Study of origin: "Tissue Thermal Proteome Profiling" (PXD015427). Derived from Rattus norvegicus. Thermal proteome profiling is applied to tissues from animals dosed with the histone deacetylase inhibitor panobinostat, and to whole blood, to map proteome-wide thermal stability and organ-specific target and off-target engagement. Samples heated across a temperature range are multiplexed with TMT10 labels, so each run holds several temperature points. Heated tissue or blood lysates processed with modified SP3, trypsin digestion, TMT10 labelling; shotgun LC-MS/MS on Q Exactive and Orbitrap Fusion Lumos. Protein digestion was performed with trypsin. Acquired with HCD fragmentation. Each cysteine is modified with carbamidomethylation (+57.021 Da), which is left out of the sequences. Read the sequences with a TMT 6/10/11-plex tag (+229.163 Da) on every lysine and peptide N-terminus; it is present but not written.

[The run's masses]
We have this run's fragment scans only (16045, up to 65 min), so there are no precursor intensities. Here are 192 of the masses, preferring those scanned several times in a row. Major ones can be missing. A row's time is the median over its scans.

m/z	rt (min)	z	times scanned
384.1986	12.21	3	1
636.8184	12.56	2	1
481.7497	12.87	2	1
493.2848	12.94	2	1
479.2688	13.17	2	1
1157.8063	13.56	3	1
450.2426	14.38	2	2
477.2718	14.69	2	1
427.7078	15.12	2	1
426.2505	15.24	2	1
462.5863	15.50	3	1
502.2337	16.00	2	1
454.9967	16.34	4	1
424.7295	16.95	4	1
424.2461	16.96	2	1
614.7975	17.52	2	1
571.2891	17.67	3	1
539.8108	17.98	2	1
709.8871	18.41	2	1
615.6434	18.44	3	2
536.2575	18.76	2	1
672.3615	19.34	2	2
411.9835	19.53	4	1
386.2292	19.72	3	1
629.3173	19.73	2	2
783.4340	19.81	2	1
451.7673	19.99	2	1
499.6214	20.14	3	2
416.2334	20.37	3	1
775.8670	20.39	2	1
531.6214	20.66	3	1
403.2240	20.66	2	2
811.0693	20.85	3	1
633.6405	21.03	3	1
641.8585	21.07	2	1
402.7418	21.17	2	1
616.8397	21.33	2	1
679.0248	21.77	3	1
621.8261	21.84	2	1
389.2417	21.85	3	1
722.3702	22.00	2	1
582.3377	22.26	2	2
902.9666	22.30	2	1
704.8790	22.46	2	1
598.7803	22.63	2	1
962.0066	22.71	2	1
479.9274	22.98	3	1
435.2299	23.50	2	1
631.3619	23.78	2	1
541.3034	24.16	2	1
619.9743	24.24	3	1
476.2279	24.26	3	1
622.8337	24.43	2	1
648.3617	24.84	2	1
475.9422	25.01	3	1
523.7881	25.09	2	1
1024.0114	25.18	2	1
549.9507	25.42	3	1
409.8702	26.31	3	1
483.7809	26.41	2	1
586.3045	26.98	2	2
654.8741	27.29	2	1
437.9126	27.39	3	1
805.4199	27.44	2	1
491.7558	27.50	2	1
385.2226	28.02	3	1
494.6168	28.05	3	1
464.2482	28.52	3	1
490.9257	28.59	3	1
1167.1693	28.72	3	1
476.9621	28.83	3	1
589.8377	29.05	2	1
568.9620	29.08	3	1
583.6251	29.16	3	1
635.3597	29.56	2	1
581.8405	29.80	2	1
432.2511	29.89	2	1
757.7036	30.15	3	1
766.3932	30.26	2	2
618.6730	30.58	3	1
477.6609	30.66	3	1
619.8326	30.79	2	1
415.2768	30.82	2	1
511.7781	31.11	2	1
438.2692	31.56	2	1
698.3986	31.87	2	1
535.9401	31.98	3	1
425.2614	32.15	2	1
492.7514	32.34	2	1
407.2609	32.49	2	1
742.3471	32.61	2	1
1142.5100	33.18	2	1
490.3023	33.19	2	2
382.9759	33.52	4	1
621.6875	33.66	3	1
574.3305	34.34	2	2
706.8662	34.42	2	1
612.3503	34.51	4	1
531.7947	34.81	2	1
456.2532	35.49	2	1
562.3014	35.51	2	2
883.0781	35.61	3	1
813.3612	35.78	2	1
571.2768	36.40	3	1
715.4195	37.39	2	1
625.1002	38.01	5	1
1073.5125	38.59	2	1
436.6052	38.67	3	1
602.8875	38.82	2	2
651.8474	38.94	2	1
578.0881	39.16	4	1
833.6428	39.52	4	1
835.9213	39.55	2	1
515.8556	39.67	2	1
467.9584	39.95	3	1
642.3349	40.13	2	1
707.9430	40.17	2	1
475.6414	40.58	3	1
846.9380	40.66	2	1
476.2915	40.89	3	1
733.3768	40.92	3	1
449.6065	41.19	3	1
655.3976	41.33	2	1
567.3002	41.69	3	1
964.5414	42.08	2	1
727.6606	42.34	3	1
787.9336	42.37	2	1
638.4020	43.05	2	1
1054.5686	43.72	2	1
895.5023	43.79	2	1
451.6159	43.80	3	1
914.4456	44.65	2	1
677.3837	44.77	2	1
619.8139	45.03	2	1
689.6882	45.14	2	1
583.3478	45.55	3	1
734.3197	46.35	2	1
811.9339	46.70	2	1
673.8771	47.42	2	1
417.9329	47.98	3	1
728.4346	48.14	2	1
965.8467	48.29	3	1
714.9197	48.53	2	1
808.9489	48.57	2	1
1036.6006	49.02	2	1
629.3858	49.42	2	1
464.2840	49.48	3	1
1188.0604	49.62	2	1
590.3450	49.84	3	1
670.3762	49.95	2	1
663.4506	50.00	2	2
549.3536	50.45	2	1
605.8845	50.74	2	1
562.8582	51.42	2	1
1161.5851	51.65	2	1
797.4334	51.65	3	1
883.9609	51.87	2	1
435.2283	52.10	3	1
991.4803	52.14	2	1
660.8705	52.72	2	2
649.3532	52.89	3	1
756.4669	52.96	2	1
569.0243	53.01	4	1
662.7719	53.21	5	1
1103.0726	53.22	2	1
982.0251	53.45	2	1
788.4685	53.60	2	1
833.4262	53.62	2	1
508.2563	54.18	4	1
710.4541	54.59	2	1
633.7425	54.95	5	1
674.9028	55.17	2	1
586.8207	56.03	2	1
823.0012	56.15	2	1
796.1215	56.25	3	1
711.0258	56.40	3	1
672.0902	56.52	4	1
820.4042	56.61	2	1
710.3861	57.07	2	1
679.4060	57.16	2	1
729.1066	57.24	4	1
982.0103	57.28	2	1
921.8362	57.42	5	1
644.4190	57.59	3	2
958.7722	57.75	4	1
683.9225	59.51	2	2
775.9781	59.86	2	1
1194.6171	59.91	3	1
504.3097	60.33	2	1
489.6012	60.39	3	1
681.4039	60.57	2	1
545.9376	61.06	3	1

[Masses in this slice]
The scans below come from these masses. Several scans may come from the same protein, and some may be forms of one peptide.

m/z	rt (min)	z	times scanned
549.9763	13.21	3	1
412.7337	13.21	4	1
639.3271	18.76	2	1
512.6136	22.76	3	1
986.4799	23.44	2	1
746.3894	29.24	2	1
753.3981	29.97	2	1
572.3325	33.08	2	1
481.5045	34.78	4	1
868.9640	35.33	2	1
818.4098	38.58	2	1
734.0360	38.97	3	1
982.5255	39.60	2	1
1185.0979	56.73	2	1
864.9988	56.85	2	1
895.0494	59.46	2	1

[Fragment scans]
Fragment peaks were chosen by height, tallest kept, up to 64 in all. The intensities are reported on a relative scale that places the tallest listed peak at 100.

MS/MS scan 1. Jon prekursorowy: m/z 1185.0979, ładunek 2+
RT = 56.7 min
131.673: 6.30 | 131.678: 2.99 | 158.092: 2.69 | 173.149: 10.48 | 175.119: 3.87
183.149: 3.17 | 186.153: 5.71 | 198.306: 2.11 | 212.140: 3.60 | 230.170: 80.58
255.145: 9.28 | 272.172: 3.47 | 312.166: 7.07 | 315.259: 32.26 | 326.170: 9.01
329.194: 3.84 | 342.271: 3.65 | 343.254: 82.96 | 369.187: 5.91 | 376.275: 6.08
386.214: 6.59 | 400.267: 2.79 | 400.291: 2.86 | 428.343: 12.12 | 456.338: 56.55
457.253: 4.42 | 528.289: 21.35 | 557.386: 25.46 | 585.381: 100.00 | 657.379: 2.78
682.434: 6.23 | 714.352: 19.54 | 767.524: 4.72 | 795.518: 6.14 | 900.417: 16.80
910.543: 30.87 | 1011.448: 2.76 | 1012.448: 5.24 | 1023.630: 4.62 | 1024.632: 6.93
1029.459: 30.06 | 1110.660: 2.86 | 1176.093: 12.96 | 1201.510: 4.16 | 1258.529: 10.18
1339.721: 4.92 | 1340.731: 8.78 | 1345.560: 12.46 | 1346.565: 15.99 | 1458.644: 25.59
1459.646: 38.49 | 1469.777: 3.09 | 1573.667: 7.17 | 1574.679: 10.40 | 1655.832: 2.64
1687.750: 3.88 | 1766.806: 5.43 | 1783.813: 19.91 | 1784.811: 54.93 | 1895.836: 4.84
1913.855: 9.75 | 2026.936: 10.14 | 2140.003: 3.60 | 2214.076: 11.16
Annotation: 175.119 (y1 +R) | 272.172 (y2 +P) | 329.194 (y3 +G) | 386.214 (y4 +G) | 457.253 (y5 +A) | 528.289 (y6 +A) | 714.352 (y8 +GE) | 900.417 (y10 +GE) | 1029.459 (y11 +E) | 1201.510 (y13 +GD) | 1258.529 (y14 +G) | 1345.560 (y15 +S) | 1458.644 (y16 +L) | 1573.667 (y17 +D) | 1783.813 (y19 +PL) | 343.254 (b1 +L) | 456.338 (b2 +L) | 585.381 (b3 +E) | 682.434 (b4 +P) | 795.518 (b5 +L) | 910.543 (b6 +D) | 1023.630 (b7 +L) | 1110.660 (b8 +S) | 1339.721 (b11 +GGD) | 158.092 (y1-17) | 255.145 (y2-17) | 312.166 (y3-17) | 369.187 (y4-17) | 1011.448 (y11-18) | 1895.836 (y20-17) | 315.259 (a1) | 428.343 (a2) | 557.386 (a3) | 767.524 (a5) | 326.170 (PLD internal) | 230.170 (tag ion) | 1012.448 (y11-18 iso1) | 1024.632 (b7 iso1) | 1340.731 (b11 iso1) | 1346.565 (y15 iso1) | 1459.646 (y16 iso1) | 1574.679 (y17 iso1) | 1784.811 (y19 iso1)
Interpretation: LLEPLDLSGGDEGEGEAAGGPR at M+1
Conf.: 99%

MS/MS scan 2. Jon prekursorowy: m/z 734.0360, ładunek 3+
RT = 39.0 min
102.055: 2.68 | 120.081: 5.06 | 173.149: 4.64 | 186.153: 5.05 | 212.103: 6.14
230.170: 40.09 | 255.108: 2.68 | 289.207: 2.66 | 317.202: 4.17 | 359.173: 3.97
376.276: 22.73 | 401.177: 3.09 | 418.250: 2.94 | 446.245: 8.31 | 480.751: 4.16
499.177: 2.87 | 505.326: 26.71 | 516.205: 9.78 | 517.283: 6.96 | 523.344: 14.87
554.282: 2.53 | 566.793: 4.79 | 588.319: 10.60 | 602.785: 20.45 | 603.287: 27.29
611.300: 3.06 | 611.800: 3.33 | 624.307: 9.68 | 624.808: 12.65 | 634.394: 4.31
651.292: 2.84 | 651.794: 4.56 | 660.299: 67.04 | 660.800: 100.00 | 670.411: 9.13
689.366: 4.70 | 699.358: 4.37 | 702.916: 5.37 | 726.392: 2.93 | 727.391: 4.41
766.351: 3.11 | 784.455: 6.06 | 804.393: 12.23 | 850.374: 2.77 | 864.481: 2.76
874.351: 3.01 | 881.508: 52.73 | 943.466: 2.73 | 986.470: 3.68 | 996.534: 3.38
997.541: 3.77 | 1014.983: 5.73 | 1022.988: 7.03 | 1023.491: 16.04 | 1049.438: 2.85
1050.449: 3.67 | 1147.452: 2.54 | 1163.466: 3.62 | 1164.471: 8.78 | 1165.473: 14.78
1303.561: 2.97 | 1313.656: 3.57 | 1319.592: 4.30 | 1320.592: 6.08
Annotation: 376.276 (y1 +K) | 523.344 (y2 +F) | 670.411 (y3 +F) | 784.455 (y4 +N) | 881.508 (y5 +P) | 996.534 (y6 +D) | 317.202 (b1 +S) | 446.245 (b2 +E) | 517.283 (b3 +A) | 588.319 (b4 +A) | 689.366 (b5 +T) | 804.393 (b6 +D) | 480.751 (b7^2+ +R) | 602.785 (b9^2+ +ED) | 1319.592 (b10 +D) | 660.299 (b10^2+) | 864.481 (y5-17) | 611.800 (y8-18^2+) | 943.466 (b7-17) | 651.292 (b10-18^2+) | 289.207 (a1) | 418.250 (a2) | 212.103 (PN internal) | 359.173 (PNF internal) | 401.177 (DRE internal) | 516.205 (DRED internal) | 102.055 (imm E) | 120.081 (imm F) | 230.170 (tag ion) | 603.287 (b9^2+ iso1) | 660.800 (b10^2+ iso1) | 997.541 (y6 iso1) | 1320.592 (b10 iso1)
Interpretation: SEAATDREDDPNFFK
Conf.: 99%

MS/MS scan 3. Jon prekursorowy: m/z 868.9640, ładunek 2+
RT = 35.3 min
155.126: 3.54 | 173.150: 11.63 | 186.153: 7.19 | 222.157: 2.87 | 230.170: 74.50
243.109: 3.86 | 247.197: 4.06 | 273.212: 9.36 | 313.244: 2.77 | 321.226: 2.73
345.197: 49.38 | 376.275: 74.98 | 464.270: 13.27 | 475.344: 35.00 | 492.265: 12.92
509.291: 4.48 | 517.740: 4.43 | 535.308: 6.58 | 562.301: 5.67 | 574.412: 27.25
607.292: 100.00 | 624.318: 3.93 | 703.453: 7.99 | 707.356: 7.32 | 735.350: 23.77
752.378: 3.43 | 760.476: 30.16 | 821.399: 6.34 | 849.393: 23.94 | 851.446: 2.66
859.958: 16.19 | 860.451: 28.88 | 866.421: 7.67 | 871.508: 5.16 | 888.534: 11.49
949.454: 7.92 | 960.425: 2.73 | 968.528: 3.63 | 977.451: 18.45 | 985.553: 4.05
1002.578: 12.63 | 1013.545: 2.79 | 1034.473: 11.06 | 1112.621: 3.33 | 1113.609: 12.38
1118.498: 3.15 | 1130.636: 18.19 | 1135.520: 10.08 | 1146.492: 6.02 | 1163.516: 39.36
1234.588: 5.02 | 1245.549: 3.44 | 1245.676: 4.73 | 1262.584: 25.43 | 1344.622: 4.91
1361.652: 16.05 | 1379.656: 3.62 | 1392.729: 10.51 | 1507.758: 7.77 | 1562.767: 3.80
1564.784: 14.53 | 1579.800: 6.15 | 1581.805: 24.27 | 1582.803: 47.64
Annotation: 376.275 (y1 +K) | 475.344 (y2 +V) | 574.412 (y3 +V) | 703.453 (y4 +E) | 760.476 (y5 +G) | 888.534 (y6 +Q) | 1002.578 (y7 +N) | 1130.636 (y8 +Q) | 1392.729 (y10 +FD) | 345.197 (b1 +D) | 492.265 (b2 +F) | 607.292 (b3 +D) | 735.350 (b4 +Q) | 849.393 (b5 +N) | 977.451 (b6 +Q) | 1034.473 (b7 +G) | 1163.516 (b8 +E) | 1262.584 (b9 +V) | 1361.652 (b10 +V) | 871.508 (y6-17) | 985.553 (y7-17) | 1112.621 (y8-18) | 1113.609 (y8-17) | 960.425 (b6-17) | 1146.492 (b8-17) | 1245.549 (b9-17) | 1344.622 (b10-17) | 464.270 (a2) | 707.356 (a4) | 821.399 (a5) | 949.454 (a6) | 1135.520 (a8) | 1234.588 (a9) | 859.958 (parent-18^2+) | 860.451 (parent-17^2+) | 243.109 (QN internal) | 230.170 (tag ion)
Interpretation: DFDQNQGEVVK
Conf.: 99%

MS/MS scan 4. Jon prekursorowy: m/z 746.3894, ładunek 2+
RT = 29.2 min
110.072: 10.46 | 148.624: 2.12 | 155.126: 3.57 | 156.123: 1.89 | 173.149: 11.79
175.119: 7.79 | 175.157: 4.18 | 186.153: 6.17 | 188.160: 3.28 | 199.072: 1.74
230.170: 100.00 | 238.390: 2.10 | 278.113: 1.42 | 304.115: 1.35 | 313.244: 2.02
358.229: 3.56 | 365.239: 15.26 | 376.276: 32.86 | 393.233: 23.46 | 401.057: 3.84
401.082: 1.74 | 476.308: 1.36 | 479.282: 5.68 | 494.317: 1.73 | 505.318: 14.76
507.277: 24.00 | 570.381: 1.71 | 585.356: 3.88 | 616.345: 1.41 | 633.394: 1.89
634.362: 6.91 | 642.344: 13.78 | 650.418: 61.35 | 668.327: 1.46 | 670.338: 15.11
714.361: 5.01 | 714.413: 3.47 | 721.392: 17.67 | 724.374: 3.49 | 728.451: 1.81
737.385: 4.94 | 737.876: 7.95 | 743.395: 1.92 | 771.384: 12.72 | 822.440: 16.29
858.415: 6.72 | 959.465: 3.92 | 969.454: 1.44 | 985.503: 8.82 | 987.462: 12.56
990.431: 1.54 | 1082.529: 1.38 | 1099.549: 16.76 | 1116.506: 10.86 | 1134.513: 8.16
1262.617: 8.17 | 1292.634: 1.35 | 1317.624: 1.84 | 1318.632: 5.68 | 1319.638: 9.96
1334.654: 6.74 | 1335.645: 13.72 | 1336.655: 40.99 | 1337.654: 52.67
Annotation: 376.276 (y1 +K) | 505.318 (y2 +E) | 634.362 (y3 +E) | 721.392 (y4 +S) | 822.440 (y5 +T) | 985.503 (y6 +Y) | 1099.549 (y7 +N) | 393.233 (b1 +Y) | 507.277 (b2 +N) | 670.338 (b3 +Y) | 771.384 (b4 +T) | 858.415 (b5 +S) | 987.462 (b6 +E) | 1116.506 (b7 +E) | 616.345 (y3-18) | 1082.529 (y7-17) | 969.454 (b6-18) | 365.239 (a1) | 479.282 (a2) | 642.344 (a3) | 743.395 (a4) | 959.465 (a6) | 737.385 (parent-18^2+) | 737.876 (parent-17^2+) | 230.170 (tag ion)
Interpretation: YNYTSEEK
Conf.: 99%

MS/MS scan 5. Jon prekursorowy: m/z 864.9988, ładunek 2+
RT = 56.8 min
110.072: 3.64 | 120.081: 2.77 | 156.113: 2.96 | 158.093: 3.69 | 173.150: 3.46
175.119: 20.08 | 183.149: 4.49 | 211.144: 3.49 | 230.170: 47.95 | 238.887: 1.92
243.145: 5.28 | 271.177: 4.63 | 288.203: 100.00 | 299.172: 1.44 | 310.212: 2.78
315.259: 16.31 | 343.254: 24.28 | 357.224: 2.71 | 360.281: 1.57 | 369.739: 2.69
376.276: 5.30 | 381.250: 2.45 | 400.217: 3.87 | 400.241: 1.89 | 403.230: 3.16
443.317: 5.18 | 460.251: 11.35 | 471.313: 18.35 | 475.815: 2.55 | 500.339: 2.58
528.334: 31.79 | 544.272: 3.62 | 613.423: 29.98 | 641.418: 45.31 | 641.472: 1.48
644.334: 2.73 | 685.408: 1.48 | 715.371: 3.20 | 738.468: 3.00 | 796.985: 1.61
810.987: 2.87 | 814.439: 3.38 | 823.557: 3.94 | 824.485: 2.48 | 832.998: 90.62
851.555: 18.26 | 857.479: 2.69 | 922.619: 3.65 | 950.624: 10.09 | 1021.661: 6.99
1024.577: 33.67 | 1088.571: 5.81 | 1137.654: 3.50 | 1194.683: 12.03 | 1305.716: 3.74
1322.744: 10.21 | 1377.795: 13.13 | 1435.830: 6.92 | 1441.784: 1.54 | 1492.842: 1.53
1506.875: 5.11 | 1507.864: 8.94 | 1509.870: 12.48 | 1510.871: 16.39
Annotation: 175.119 (y1 +R) | 288.203 (y2 +I) | 403.230 (y3 +D) | 1088.571 (y10) | 343.254 (b1 +L) | 471.313 (b2 +Q) | 528.334 (b3 +G) | 641.418 (b4 +L) | 738.468 (b5 +P) | 851.555 (b6 +I) | 950.624 (b7 +V) | 1021.661 (b8 +A) | 1441.784 (b12) | 158.093 (y1-17) | 271.177 (y2-17) | 644.334 (y6-64) | 715.371 (y7-64) | 814.439 (y8-64) | 1024.577 (y10-64) | 1137.654 (y11-64) | 1194.683 (y12-64) | 1322.744 (y13-64) | 1377.795 (b12-64) | 315.259 (a1) | 443.317 (a2) | 500.339 (a3) | 613.423 (a4) | 823.557 (a6) | 832.998 (parent-64^2+) | 183.149 (LP-28 internal) | 211.144 (LP internal) | 299.172 (QGL internal) | 310.212 (PIV internal) | 381.250 (GLPI internal) | 230.170 (tag ion)
Interpretation: LQGLPIVAGTM[Oxidation]DIR
Conf.: 99%

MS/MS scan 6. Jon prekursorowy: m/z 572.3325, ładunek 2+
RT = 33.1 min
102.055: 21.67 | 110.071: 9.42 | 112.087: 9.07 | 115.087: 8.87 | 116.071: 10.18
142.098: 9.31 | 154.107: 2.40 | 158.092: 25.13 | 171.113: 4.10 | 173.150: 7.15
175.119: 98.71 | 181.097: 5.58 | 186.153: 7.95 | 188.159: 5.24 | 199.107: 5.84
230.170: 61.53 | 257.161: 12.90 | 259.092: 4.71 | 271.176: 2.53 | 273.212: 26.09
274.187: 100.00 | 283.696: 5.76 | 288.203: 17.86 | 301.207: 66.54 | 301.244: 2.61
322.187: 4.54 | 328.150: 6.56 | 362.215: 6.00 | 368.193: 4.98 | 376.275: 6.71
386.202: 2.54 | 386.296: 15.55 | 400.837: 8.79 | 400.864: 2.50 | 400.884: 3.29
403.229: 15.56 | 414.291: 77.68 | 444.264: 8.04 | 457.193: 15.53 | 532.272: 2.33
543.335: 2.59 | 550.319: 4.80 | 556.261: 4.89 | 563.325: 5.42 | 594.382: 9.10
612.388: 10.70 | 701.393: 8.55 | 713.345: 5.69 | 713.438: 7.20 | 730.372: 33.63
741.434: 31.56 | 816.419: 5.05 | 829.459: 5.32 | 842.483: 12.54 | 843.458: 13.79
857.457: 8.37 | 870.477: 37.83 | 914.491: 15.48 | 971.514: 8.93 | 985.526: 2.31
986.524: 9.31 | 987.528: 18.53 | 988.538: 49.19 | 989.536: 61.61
Annotation: 175.119 (y1 +R) | 274.187 (y2 +V) | 403.229 (y3 +E) | 532.272 (y4 +E) | 730.372 (y6 +PT) | 843.458 (y7 +L) | 301.207 (b1 +A) | 414.291 (b2 +L) | 612.388 (b4 +PT) | 741.434 (b5 +E) | 870.477 (b6 +E) | 158.092 (y1-17) | 257.161 (y2-17) | 386.202 (y3-17) | 713.345 (y6-17) | 594.382 (b4-18) | 273.212 (a1) | 386.296 (a2) | 713.438 (a5) | 842.483 (a6) | 563.325 (parent-18^2+) | 171.113 (PT-28 internal) | 181.097 (PT-18 internal) | 199.107 (PT internal) | 259.092 (EE internal) | 328.150 (PTE internal) | 457.193 (PTEE internal) | 556.261 (PTEEV internal) | 102.055 (imm E) | 112.087 (imm R-17) | 230.170 (tag ion)
Interpretation: ALPTEEVR
Conf.: 99%

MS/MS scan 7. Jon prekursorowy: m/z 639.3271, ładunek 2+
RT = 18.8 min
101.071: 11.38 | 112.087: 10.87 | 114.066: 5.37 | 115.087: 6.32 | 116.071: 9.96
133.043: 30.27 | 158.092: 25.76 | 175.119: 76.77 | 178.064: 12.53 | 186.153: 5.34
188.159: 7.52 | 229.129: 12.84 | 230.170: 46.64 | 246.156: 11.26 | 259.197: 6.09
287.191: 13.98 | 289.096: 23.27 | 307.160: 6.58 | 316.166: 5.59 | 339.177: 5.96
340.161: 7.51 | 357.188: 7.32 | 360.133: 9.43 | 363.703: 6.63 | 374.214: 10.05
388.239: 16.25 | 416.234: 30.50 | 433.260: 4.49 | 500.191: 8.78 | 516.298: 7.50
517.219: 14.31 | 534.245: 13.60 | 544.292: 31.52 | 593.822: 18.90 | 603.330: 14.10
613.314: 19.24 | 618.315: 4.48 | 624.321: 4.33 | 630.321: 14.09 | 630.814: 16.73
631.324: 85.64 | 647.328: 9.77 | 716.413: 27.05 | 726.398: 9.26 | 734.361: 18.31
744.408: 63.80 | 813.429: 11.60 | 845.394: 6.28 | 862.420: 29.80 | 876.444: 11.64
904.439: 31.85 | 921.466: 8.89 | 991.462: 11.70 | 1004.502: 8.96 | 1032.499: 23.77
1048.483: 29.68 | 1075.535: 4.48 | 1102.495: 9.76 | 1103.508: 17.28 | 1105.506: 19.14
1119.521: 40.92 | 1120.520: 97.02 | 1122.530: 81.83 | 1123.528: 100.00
Annotation: 175.119 (y1 +R) | 246.156 (y2 +A) | 374.214 (y3 +Q) | 534.245 (y4 +C) | 647.328 (y5 +I) | 734.361 (y6 +S) | 862.420 (y7 +Q) | 991.462 (y8 +E) | 287.191 (b1 +G) | 416.234 (b2 +E) | 544.292 (b3 +Q) | 631.324 (b4 +S) | 744.408 (b5 +I) | 904.439 (b6 +C) | 1032.499 (b7 +Q) | 158.092 (y1-17) | 229.129 (y2-17) | 357.188 (y3-17) | 517.219 (y4-17) | 845.394 (y7-17) | 613.314 (b4-18) | 726.398 (b5-18) | 259.197 (a1) | 388.239 (a2) | 516.298 (a3) | 603.330 (a4) | 716.413 (a5) | 876.444 (a6) | 1004.502 (a7) | 630.321 (parent-18^2+) | 630.814 (parent-17^2+) | 289.096 (CQ internal) | 360.133 (CQA internal) | 101.071 (imm Q) | 112.087 (imm R-17) | 133.043 (imm C(cam)) | 230.170 (tag ion)
Interpretation: GEQSICQAR
Conf.: 99%

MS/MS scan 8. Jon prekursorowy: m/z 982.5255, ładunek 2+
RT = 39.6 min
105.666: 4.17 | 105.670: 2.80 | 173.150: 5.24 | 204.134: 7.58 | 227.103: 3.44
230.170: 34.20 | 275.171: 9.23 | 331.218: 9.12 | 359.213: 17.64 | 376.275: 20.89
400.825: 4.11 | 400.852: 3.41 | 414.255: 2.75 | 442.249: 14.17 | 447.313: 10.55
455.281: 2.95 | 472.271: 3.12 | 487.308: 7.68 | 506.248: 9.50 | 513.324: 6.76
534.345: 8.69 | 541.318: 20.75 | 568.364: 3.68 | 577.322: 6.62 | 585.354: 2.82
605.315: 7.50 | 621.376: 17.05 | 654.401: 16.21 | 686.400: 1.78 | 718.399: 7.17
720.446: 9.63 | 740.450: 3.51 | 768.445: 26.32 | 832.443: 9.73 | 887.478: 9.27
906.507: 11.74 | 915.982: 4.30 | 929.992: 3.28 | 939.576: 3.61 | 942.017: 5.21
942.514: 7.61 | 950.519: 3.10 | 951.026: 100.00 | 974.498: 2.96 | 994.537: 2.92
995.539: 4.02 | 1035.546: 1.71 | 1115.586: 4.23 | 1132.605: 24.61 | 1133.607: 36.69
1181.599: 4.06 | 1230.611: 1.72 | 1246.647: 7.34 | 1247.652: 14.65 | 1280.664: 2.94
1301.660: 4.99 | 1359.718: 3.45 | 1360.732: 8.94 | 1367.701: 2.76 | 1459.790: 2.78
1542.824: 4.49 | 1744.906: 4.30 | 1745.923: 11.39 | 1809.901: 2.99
Annotation: 376.275 (y1 +K) | 447.313 (y2 +A) | 534.345 (y3 +S) | 621.376 (y4 +S) | 720.446 (y5 +V) | 906.507 (y7 +GE) | 1035.546 (y8 +E) | 1132.605 (y9 +P) | 1246.647 (y10 +N) | 359.213 (b1 +E) | 506.248 (b2 +M[Oxidation]) | 605.315 (b3 +V) | 718.399 (b4 +L) | 832.443 (b5 +N) | 1115.586 (y9-17) | 442.249 (b2-64) | 541.318 (b3-64) | 654.401 (b4-64) | 768.445 (b5-64) | 994.537 (b7-64) | 331.218 (a1) | 577.322 (a3) | 950.519 (parent-64^2+) | 230.170 (tag ion)
Interpretation: EM[Oxidation]VLNPEGEVSSAK
Conf.: 99%

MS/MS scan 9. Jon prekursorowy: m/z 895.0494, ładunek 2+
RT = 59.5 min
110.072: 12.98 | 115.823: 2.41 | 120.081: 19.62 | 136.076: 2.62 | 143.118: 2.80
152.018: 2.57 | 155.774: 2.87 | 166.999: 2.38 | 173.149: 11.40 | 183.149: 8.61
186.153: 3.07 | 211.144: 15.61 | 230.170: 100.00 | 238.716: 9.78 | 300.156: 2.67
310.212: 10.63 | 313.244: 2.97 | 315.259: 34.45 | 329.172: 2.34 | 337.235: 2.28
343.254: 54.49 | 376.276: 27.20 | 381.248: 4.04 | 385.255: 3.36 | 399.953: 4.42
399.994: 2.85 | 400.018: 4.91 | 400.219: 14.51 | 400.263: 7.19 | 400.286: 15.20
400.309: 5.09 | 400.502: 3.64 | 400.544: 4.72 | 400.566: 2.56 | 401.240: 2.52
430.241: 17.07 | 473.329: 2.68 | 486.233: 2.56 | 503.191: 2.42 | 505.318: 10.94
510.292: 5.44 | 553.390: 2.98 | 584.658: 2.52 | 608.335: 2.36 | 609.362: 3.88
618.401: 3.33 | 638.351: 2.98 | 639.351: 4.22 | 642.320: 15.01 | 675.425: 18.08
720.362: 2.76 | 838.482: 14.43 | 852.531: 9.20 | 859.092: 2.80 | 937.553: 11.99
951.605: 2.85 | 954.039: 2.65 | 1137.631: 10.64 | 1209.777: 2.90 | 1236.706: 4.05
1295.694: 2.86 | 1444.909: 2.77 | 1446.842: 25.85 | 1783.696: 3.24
Annotation: 376.276 (y1 +K) | 505.318 (y2 +E) | 618.401 (y3 +I) | 675.425 (y4 +G) | 838.482 (y5 +Y) | 937.553 (y6 +V) | 1137.631 (y8 +AE) | 1236.706 (y9 +V) | 1446.842 (y11 +PL) | 343.254 (b1 +I) | 553.390 (b3 +PL) | 852.531 (b6 +VAE) | 951.605 (b7 +V) | 315.259 (a1) | 300.156 (VAE internal) | 310.212 (PLV internal) | 381.248 (PLVA internal) | 510.292 (PLVAE internal) | 609.362 (PLVAEV internal) | 136.076 (imm Y) | 230.170 (tag ion)
Interpretation: IPLVAEVYGIEK
Conf.: 99%

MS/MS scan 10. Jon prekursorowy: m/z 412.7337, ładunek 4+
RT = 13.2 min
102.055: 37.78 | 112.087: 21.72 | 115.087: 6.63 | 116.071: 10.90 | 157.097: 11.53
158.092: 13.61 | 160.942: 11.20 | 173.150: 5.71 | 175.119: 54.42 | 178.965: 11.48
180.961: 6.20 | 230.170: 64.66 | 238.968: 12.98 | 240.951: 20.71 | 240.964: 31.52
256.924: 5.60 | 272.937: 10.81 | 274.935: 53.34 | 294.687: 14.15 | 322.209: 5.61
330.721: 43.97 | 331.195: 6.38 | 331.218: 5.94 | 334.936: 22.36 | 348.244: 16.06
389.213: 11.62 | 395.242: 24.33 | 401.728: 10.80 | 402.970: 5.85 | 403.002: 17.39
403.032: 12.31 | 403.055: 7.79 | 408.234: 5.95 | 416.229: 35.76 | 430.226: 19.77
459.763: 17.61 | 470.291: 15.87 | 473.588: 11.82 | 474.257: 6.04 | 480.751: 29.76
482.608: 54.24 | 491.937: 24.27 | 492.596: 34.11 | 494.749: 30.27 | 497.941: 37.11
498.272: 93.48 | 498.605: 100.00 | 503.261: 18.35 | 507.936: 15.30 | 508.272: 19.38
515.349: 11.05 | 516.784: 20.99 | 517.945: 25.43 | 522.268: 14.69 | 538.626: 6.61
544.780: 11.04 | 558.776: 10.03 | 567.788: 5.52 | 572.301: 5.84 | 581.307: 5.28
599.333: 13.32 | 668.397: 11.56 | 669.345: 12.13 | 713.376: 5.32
Annotation: 175.119 (y1 +R) | 330.721 (y3^2+ +QK) | 395.242 (y4^2+ +E) | 459.763 (y5^2+ +E) | 516.784 (y6^2+ +N) | 581.307 (y7^2+ +E) | 331.218 (b1 +T) | 430.226 (b5^2+) | 494.749 (b6^2+ +E) | 558.776 (b7^2+ +Q) | 491.937 (b8^3+ +K) | 158.092 (y1-17) | 515.349 (y2-17) | 322.209 (y3-17^2+) | 508.272 (y6-17^2+) | 572.301 (y7-18^2+) | 470.291 (b2-17) | 599.333 (b3-17) | 713.376 (b4-17) | 408.234 (parent-18^4+) | 102.055 (imm E) | 112.087 (imm R-17) | 230.170 (tag ion)
Interpretation: TRENEEQKR
Conf.: 99%

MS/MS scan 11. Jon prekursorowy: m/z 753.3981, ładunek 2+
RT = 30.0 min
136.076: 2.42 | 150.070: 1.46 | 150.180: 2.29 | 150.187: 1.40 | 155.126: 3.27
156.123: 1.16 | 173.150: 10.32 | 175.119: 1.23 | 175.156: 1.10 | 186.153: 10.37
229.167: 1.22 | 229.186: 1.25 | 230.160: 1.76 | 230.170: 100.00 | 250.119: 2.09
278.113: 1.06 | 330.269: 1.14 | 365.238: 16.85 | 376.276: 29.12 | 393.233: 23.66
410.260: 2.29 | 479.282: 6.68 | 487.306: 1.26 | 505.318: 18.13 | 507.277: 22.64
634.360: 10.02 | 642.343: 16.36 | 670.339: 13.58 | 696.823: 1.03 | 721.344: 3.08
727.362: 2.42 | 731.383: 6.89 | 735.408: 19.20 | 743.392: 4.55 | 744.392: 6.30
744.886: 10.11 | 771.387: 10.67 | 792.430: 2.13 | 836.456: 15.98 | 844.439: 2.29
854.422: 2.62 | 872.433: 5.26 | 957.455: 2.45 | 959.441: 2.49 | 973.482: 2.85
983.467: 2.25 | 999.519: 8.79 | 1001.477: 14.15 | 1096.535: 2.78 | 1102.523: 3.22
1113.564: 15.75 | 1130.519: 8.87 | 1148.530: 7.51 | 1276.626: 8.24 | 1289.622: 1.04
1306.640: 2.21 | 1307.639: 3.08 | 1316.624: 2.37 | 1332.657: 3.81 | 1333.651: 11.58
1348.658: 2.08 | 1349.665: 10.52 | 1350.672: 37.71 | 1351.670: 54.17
Annotation: 376.276 (y1 +K) | 505.318 (y2 +E) | 634.360 (y3 +E) | 735.408 (y4 +T) | 836.456 (y5 +T) | 999.519 (y6 +Y) | 1113.564 (y7 +N) | 393.233 (b1 +Y) | 507.277 (b2 +N) | 670.339 (b3 +Y) | 771.387 (b4 +T) | 872.433 (b5 +T) | 1001.477 (b6 +E) | 1130.519 (b7 +E) | 487.306 (y2-18) | 1096.535 (y7-17) | 854.422 (b5-18) | 983.467 (b6-18) | 365.238 (a1) | 479.282 (a2) | 642.343 (a3) | 743.392 (a4) | 844.439 (a5) | 973.482 (a6) | 1102.523 (a7) | 744.392 (parent-18^2+) | 744.886 (parent-17^2+) | 250.119 (NY-28 internal) | 278.113 (NY internal) | 136.076 (imm Y) | 230.170 (tag ion)
Interpretation: YNYTTEEK
Conf.: 99%

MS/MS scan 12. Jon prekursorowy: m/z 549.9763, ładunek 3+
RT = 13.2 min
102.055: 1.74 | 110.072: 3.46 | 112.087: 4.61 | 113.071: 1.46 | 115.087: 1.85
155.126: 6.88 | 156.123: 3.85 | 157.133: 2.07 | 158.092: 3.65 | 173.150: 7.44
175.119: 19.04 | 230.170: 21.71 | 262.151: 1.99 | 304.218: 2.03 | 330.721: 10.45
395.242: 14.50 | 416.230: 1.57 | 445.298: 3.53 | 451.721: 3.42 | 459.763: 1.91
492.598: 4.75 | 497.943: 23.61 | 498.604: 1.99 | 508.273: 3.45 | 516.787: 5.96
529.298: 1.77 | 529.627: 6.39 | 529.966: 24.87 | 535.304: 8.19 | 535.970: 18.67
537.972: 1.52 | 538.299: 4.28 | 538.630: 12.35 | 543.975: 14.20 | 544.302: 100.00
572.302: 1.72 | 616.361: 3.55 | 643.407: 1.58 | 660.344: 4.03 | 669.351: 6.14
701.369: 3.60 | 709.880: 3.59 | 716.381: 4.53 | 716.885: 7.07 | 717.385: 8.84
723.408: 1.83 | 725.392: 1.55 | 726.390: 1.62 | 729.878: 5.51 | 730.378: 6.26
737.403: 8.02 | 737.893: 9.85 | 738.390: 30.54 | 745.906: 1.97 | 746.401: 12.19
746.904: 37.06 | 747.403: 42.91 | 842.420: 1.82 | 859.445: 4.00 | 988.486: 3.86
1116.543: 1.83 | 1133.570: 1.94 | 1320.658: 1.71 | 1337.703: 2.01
The same neutral mass as scan 10, in a different charge state and at about the same time. The peaks in common include that scan's y1, y3^2+, y4^2+, y5^2+ and y6^2+.
Annotation: 175.119 (y1 +R) | 330.721 (y3^2+ +QK) | 395.242 (y4^2+ +E) | 459.763 (y5^2+ +E) | 516.787 (y6^2+ +N) | 616.361 (b3 +TRE) | 859.445 (b5 +NE) | 988.486 (b6 +E) | 1116.543 (b7 +Q) | 737.403 (b8^2+ +K) | 158.092 (y1-17) | 643.407 (y3-17) | 508.273 (y6-17^2+) | 572.302 (y7-18^2+) | 842.420 (b5-17) | 543.975 (parent-18^3+) | 544.302 (parent-17^3+) | 102.055 (imm E) | 112.087 (imm R-17) | 230.170 (tag ion)
Interpretation: TRENEEQKR
Conf.: 98%

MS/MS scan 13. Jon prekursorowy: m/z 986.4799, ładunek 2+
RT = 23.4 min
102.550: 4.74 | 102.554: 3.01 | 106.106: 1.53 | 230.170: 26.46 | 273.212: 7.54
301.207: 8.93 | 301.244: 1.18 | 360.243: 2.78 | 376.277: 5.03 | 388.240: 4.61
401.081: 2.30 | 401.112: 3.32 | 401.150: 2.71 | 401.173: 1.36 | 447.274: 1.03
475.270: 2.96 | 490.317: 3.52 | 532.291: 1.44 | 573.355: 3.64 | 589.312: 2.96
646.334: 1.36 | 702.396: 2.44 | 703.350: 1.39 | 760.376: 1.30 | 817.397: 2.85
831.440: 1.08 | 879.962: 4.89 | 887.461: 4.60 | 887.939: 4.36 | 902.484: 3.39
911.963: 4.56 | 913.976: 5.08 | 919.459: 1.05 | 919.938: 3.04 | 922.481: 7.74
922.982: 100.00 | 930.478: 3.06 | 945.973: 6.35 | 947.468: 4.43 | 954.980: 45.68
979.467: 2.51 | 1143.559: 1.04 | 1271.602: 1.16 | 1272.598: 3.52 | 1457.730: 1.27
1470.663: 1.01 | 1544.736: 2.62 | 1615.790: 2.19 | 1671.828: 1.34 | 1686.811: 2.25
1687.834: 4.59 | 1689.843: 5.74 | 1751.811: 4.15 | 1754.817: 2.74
Annotation: 376.277 (y1 +K) | 490.317 (y2 +N) | 301.207 (b1 +A) | 388.240 (b2 +S) | 475.270 (b3 +S) | 532.291 (b4 +G) | 589.312 (b5 +G) | 646.334 (b6 +G) | 703.350 (b7 +G) | 760.376 (b8 +G) | 817.397 (b9 +G) | 930.478 (b10 +L) | 573.355 (y3-64) | 702.396 (y4-64) | 831.440 (y5-64) | 1271.602 (b13-64) | 273.212 (a1) | 360.243 (a2) | 447.274 (a3) | 902.484 (a10) | 230.170 (tag ion)
Interpretation: ASSGGGGGGLM[Oxidation]EEM[Oxidation]NK
Conf.: 99%

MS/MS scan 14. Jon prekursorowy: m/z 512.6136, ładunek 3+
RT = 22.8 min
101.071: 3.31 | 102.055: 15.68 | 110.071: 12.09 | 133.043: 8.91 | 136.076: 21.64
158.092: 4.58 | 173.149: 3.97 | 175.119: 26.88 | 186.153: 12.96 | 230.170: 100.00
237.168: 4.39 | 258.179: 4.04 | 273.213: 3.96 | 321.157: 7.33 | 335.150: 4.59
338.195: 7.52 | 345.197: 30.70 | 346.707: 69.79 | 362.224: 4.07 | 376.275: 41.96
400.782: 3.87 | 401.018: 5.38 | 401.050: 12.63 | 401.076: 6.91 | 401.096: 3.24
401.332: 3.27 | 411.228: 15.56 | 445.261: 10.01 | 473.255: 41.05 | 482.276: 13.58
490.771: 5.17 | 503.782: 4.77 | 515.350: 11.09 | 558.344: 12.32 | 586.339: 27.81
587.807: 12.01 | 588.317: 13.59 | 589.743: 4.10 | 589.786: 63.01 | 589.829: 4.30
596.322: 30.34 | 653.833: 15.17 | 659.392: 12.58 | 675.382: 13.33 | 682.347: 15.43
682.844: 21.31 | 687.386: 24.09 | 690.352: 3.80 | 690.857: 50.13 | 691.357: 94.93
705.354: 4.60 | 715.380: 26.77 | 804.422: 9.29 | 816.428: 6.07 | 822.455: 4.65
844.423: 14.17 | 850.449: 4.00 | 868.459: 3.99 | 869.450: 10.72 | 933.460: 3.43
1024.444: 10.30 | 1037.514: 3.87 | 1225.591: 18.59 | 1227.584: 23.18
Annotation: 376.275 (y1 +K) | 346.707 (y3^2+ +CR) | 411.228 (y4^2+ +E) | 596.322 (y7^2+ +QLE) | 345.197 (b1 +D) | 473.255 (b2 +Q) | 586.339 (b3 +L) | 715.380 (b4 +E) | 844.423 (b5 +E) | 515.350 (y2-17) | 258.179 (y2-17^2+) | 675.382 (y3-17) | 338.195 (y3-17^2+) | 804.422 (y4-17) | 933.460 (y5-17) | 587.807 (y7-17^2+) | 445.261 (a2) | 558.344 (a3) | 687.386 (a4) | 816.428 (a5) | 101.071 (imm Q) | 102.055 (imm E) | 133.043 (imm C(cam)) | 230.170 (tag ion)
Interpretation: DQLEECRK
Conf.: 99%

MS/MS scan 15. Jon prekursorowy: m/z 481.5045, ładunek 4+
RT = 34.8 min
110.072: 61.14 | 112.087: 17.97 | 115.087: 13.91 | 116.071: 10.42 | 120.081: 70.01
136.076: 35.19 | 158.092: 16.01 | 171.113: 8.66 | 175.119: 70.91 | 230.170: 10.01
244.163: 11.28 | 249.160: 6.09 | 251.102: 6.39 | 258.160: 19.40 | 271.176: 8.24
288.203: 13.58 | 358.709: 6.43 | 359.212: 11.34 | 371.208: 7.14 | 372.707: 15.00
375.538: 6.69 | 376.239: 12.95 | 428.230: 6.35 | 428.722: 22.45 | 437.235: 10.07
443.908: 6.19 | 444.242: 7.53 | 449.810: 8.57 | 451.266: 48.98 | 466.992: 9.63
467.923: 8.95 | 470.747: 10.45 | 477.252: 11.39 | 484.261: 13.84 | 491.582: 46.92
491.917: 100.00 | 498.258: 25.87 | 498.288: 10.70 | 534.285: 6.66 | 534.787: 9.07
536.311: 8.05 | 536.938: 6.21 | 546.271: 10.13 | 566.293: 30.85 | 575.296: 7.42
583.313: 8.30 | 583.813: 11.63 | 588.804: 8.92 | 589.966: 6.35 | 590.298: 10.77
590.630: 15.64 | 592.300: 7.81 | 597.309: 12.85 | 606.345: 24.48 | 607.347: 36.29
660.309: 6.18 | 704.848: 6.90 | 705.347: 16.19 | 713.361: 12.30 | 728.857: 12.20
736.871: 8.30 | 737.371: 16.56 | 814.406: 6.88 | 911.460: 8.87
Annotation: 175.119 (y1 +R) | 288.203 (y2 +L) | 451.266 (y3 +Y) | 566.293 (y4 +D) | 713.361 (y5 +F) | 814.406 (y6 +T) | 911.460 (y7 +P) | 534.285 (y8^2+ +R) | 704.848 (y11^2+ +PED) | 359.212 (b1 +E) | 258.160 (b2^2+ +R) | 371.208 (b4^2+ +PE) | 428.722 (b5^2+ +D) | 736.871 (b10^2+) | 491.582 (b10^3+) | 158.092 (y1-17) | 271.176 (y2-17) | 498.288 (b2-17) | 498.258 (b6-17^2+) | 597.309 (b8-17^2+) | 112.087 (imm R-17) | 120.081 (imm F) | 136.076 (imm Y) | 230.170 (tag ion)
Interpretation: ERPEDRPTFDYLR
Conf.: 99%

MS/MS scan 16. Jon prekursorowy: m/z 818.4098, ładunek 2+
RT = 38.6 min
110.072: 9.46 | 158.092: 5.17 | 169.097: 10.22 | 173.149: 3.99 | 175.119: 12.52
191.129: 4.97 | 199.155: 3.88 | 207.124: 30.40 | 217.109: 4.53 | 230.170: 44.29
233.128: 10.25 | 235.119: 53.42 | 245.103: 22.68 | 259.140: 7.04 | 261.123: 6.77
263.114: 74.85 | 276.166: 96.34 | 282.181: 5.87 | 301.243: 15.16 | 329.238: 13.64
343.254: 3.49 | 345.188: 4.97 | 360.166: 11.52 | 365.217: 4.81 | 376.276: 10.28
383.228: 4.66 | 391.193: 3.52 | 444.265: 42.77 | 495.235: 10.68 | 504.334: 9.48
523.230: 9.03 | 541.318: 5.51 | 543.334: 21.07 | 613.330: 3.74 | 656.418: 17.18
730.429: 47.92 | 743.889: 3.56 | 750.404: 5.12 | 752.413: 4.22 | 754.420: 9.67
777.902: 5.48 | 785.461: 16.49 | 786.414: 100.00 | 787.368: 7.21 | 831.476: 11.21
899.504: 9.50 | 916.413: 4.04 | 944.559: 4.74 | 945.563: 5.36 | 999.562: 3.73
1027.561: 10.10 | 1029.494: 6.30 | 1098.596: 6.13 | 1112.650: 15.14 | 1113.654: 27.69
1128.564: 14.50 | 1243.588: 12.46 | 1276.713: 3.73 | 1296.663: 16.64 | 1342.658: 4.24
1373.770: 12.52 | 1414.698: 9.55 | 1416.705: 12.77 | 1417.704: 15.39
Annotation: 175.119 (y1 +R) | 276.166 (y2 +T) | 391.193 (y3 +D) | 329.238 (b1 +V) | 444.265 (b2 +D) | 543.334 (b3 +V) | 656.418 (b4 +L) | 785.461 (b5 +E) | 899.504 (b6 +N) | 1027.561 (b7 +Q) | 1098.596 (b8 +A) | 158.092 (y1-17) | 259.140 (y2-17) | 787.368 (y7-64) | 916.413 (y8-64) | 1029.494 (y9-64) | 1128.564 (y10-64) | 1243.588 (y11-64) | 1296.663 (b10-64) | 1342.658 (b10-18) | 301.243 (a1) | 999.562 (a7) | 786.414 (parent-64^2+) | 230.170 (tag ion)
Interpretation: VDVLENQAM[Oxidation]DTR
Conf.: 90%

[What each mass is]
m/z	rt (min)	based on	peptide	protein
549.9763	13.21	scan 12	TRENEEQKR	Glud1
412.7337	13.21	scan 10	TRENEEQKR	Glud1
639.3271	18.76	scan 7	GEQSICQAR	a variant or close relative of Evl
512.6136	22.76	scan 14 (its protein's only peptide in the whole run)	DQLEECRK	Exoc5 (rests on one peptide)
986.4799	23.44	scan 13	ASSGGGGGGLM[Oxidation]EEM[Oxidation]NK	Evl
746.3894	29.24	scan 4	YNYTSEEK	a variant or close relative of Cyfip1
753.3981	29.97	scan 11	YNYTTEEK	Cyfip1
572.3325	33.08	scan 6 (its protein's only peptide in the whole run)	ALPTEEVR	Depdc5 (rests on one peptide)
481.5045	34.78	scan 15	ERPEDRPTFDYLR	Lck
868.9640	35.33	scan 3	DFDQNQGEVVK	Lck
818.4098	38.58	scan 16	VDVLENQAM[Oxidation]DTR	Gstm2
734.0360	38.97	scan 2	SEAATDREDDPNFFK	Glud1
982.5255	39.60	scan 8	EM[Oxidation]VLNPEGEVSSAK	Rbm12
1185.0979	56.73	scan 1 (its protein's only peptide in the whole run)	LLEPLDLSGGDEGEGEAAGGPR at M+1	Skic2 (rests on one peptide)
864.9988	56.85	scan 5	LQGLPIVAGTM[Oxidation]DIR	Rbm12
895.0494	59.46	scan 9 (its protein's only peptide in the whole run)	IPLVAEVYGIEK	Ganc (rests on one peptide)

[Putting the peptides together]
- Scans 2, 10 and 12: 2 peptides of Glutamate dehydrogenase 1, mitochondrial (Glud1, P10860). These scans cover residues 54-68 and 91-99 of its 558 residues.
- Scans 3 and 15: 2 peptides of Proto-oncogene tyrosine-protein kinase LCK (Lck, Q01621). These scans cover residues 169-179 and 479-491 of its 509 residues.
- Scans 4 and 11: 2 peptides of Cytoplasmic FMR1-interacting protein (Cyfip1, A0ABK0LKV3) or of its close relatives.
- Scans 5 and 8: 2 peptides of RNA-binding protein 12 (Rbm12, A0A9K3Y8G9). These scans cover residues 7-20 and 530-543 of its 1032 residues.
- Scans 7 and 13: 2 peptides of Ena/VASP-like protein (Evl, O08719) or of its close relatives.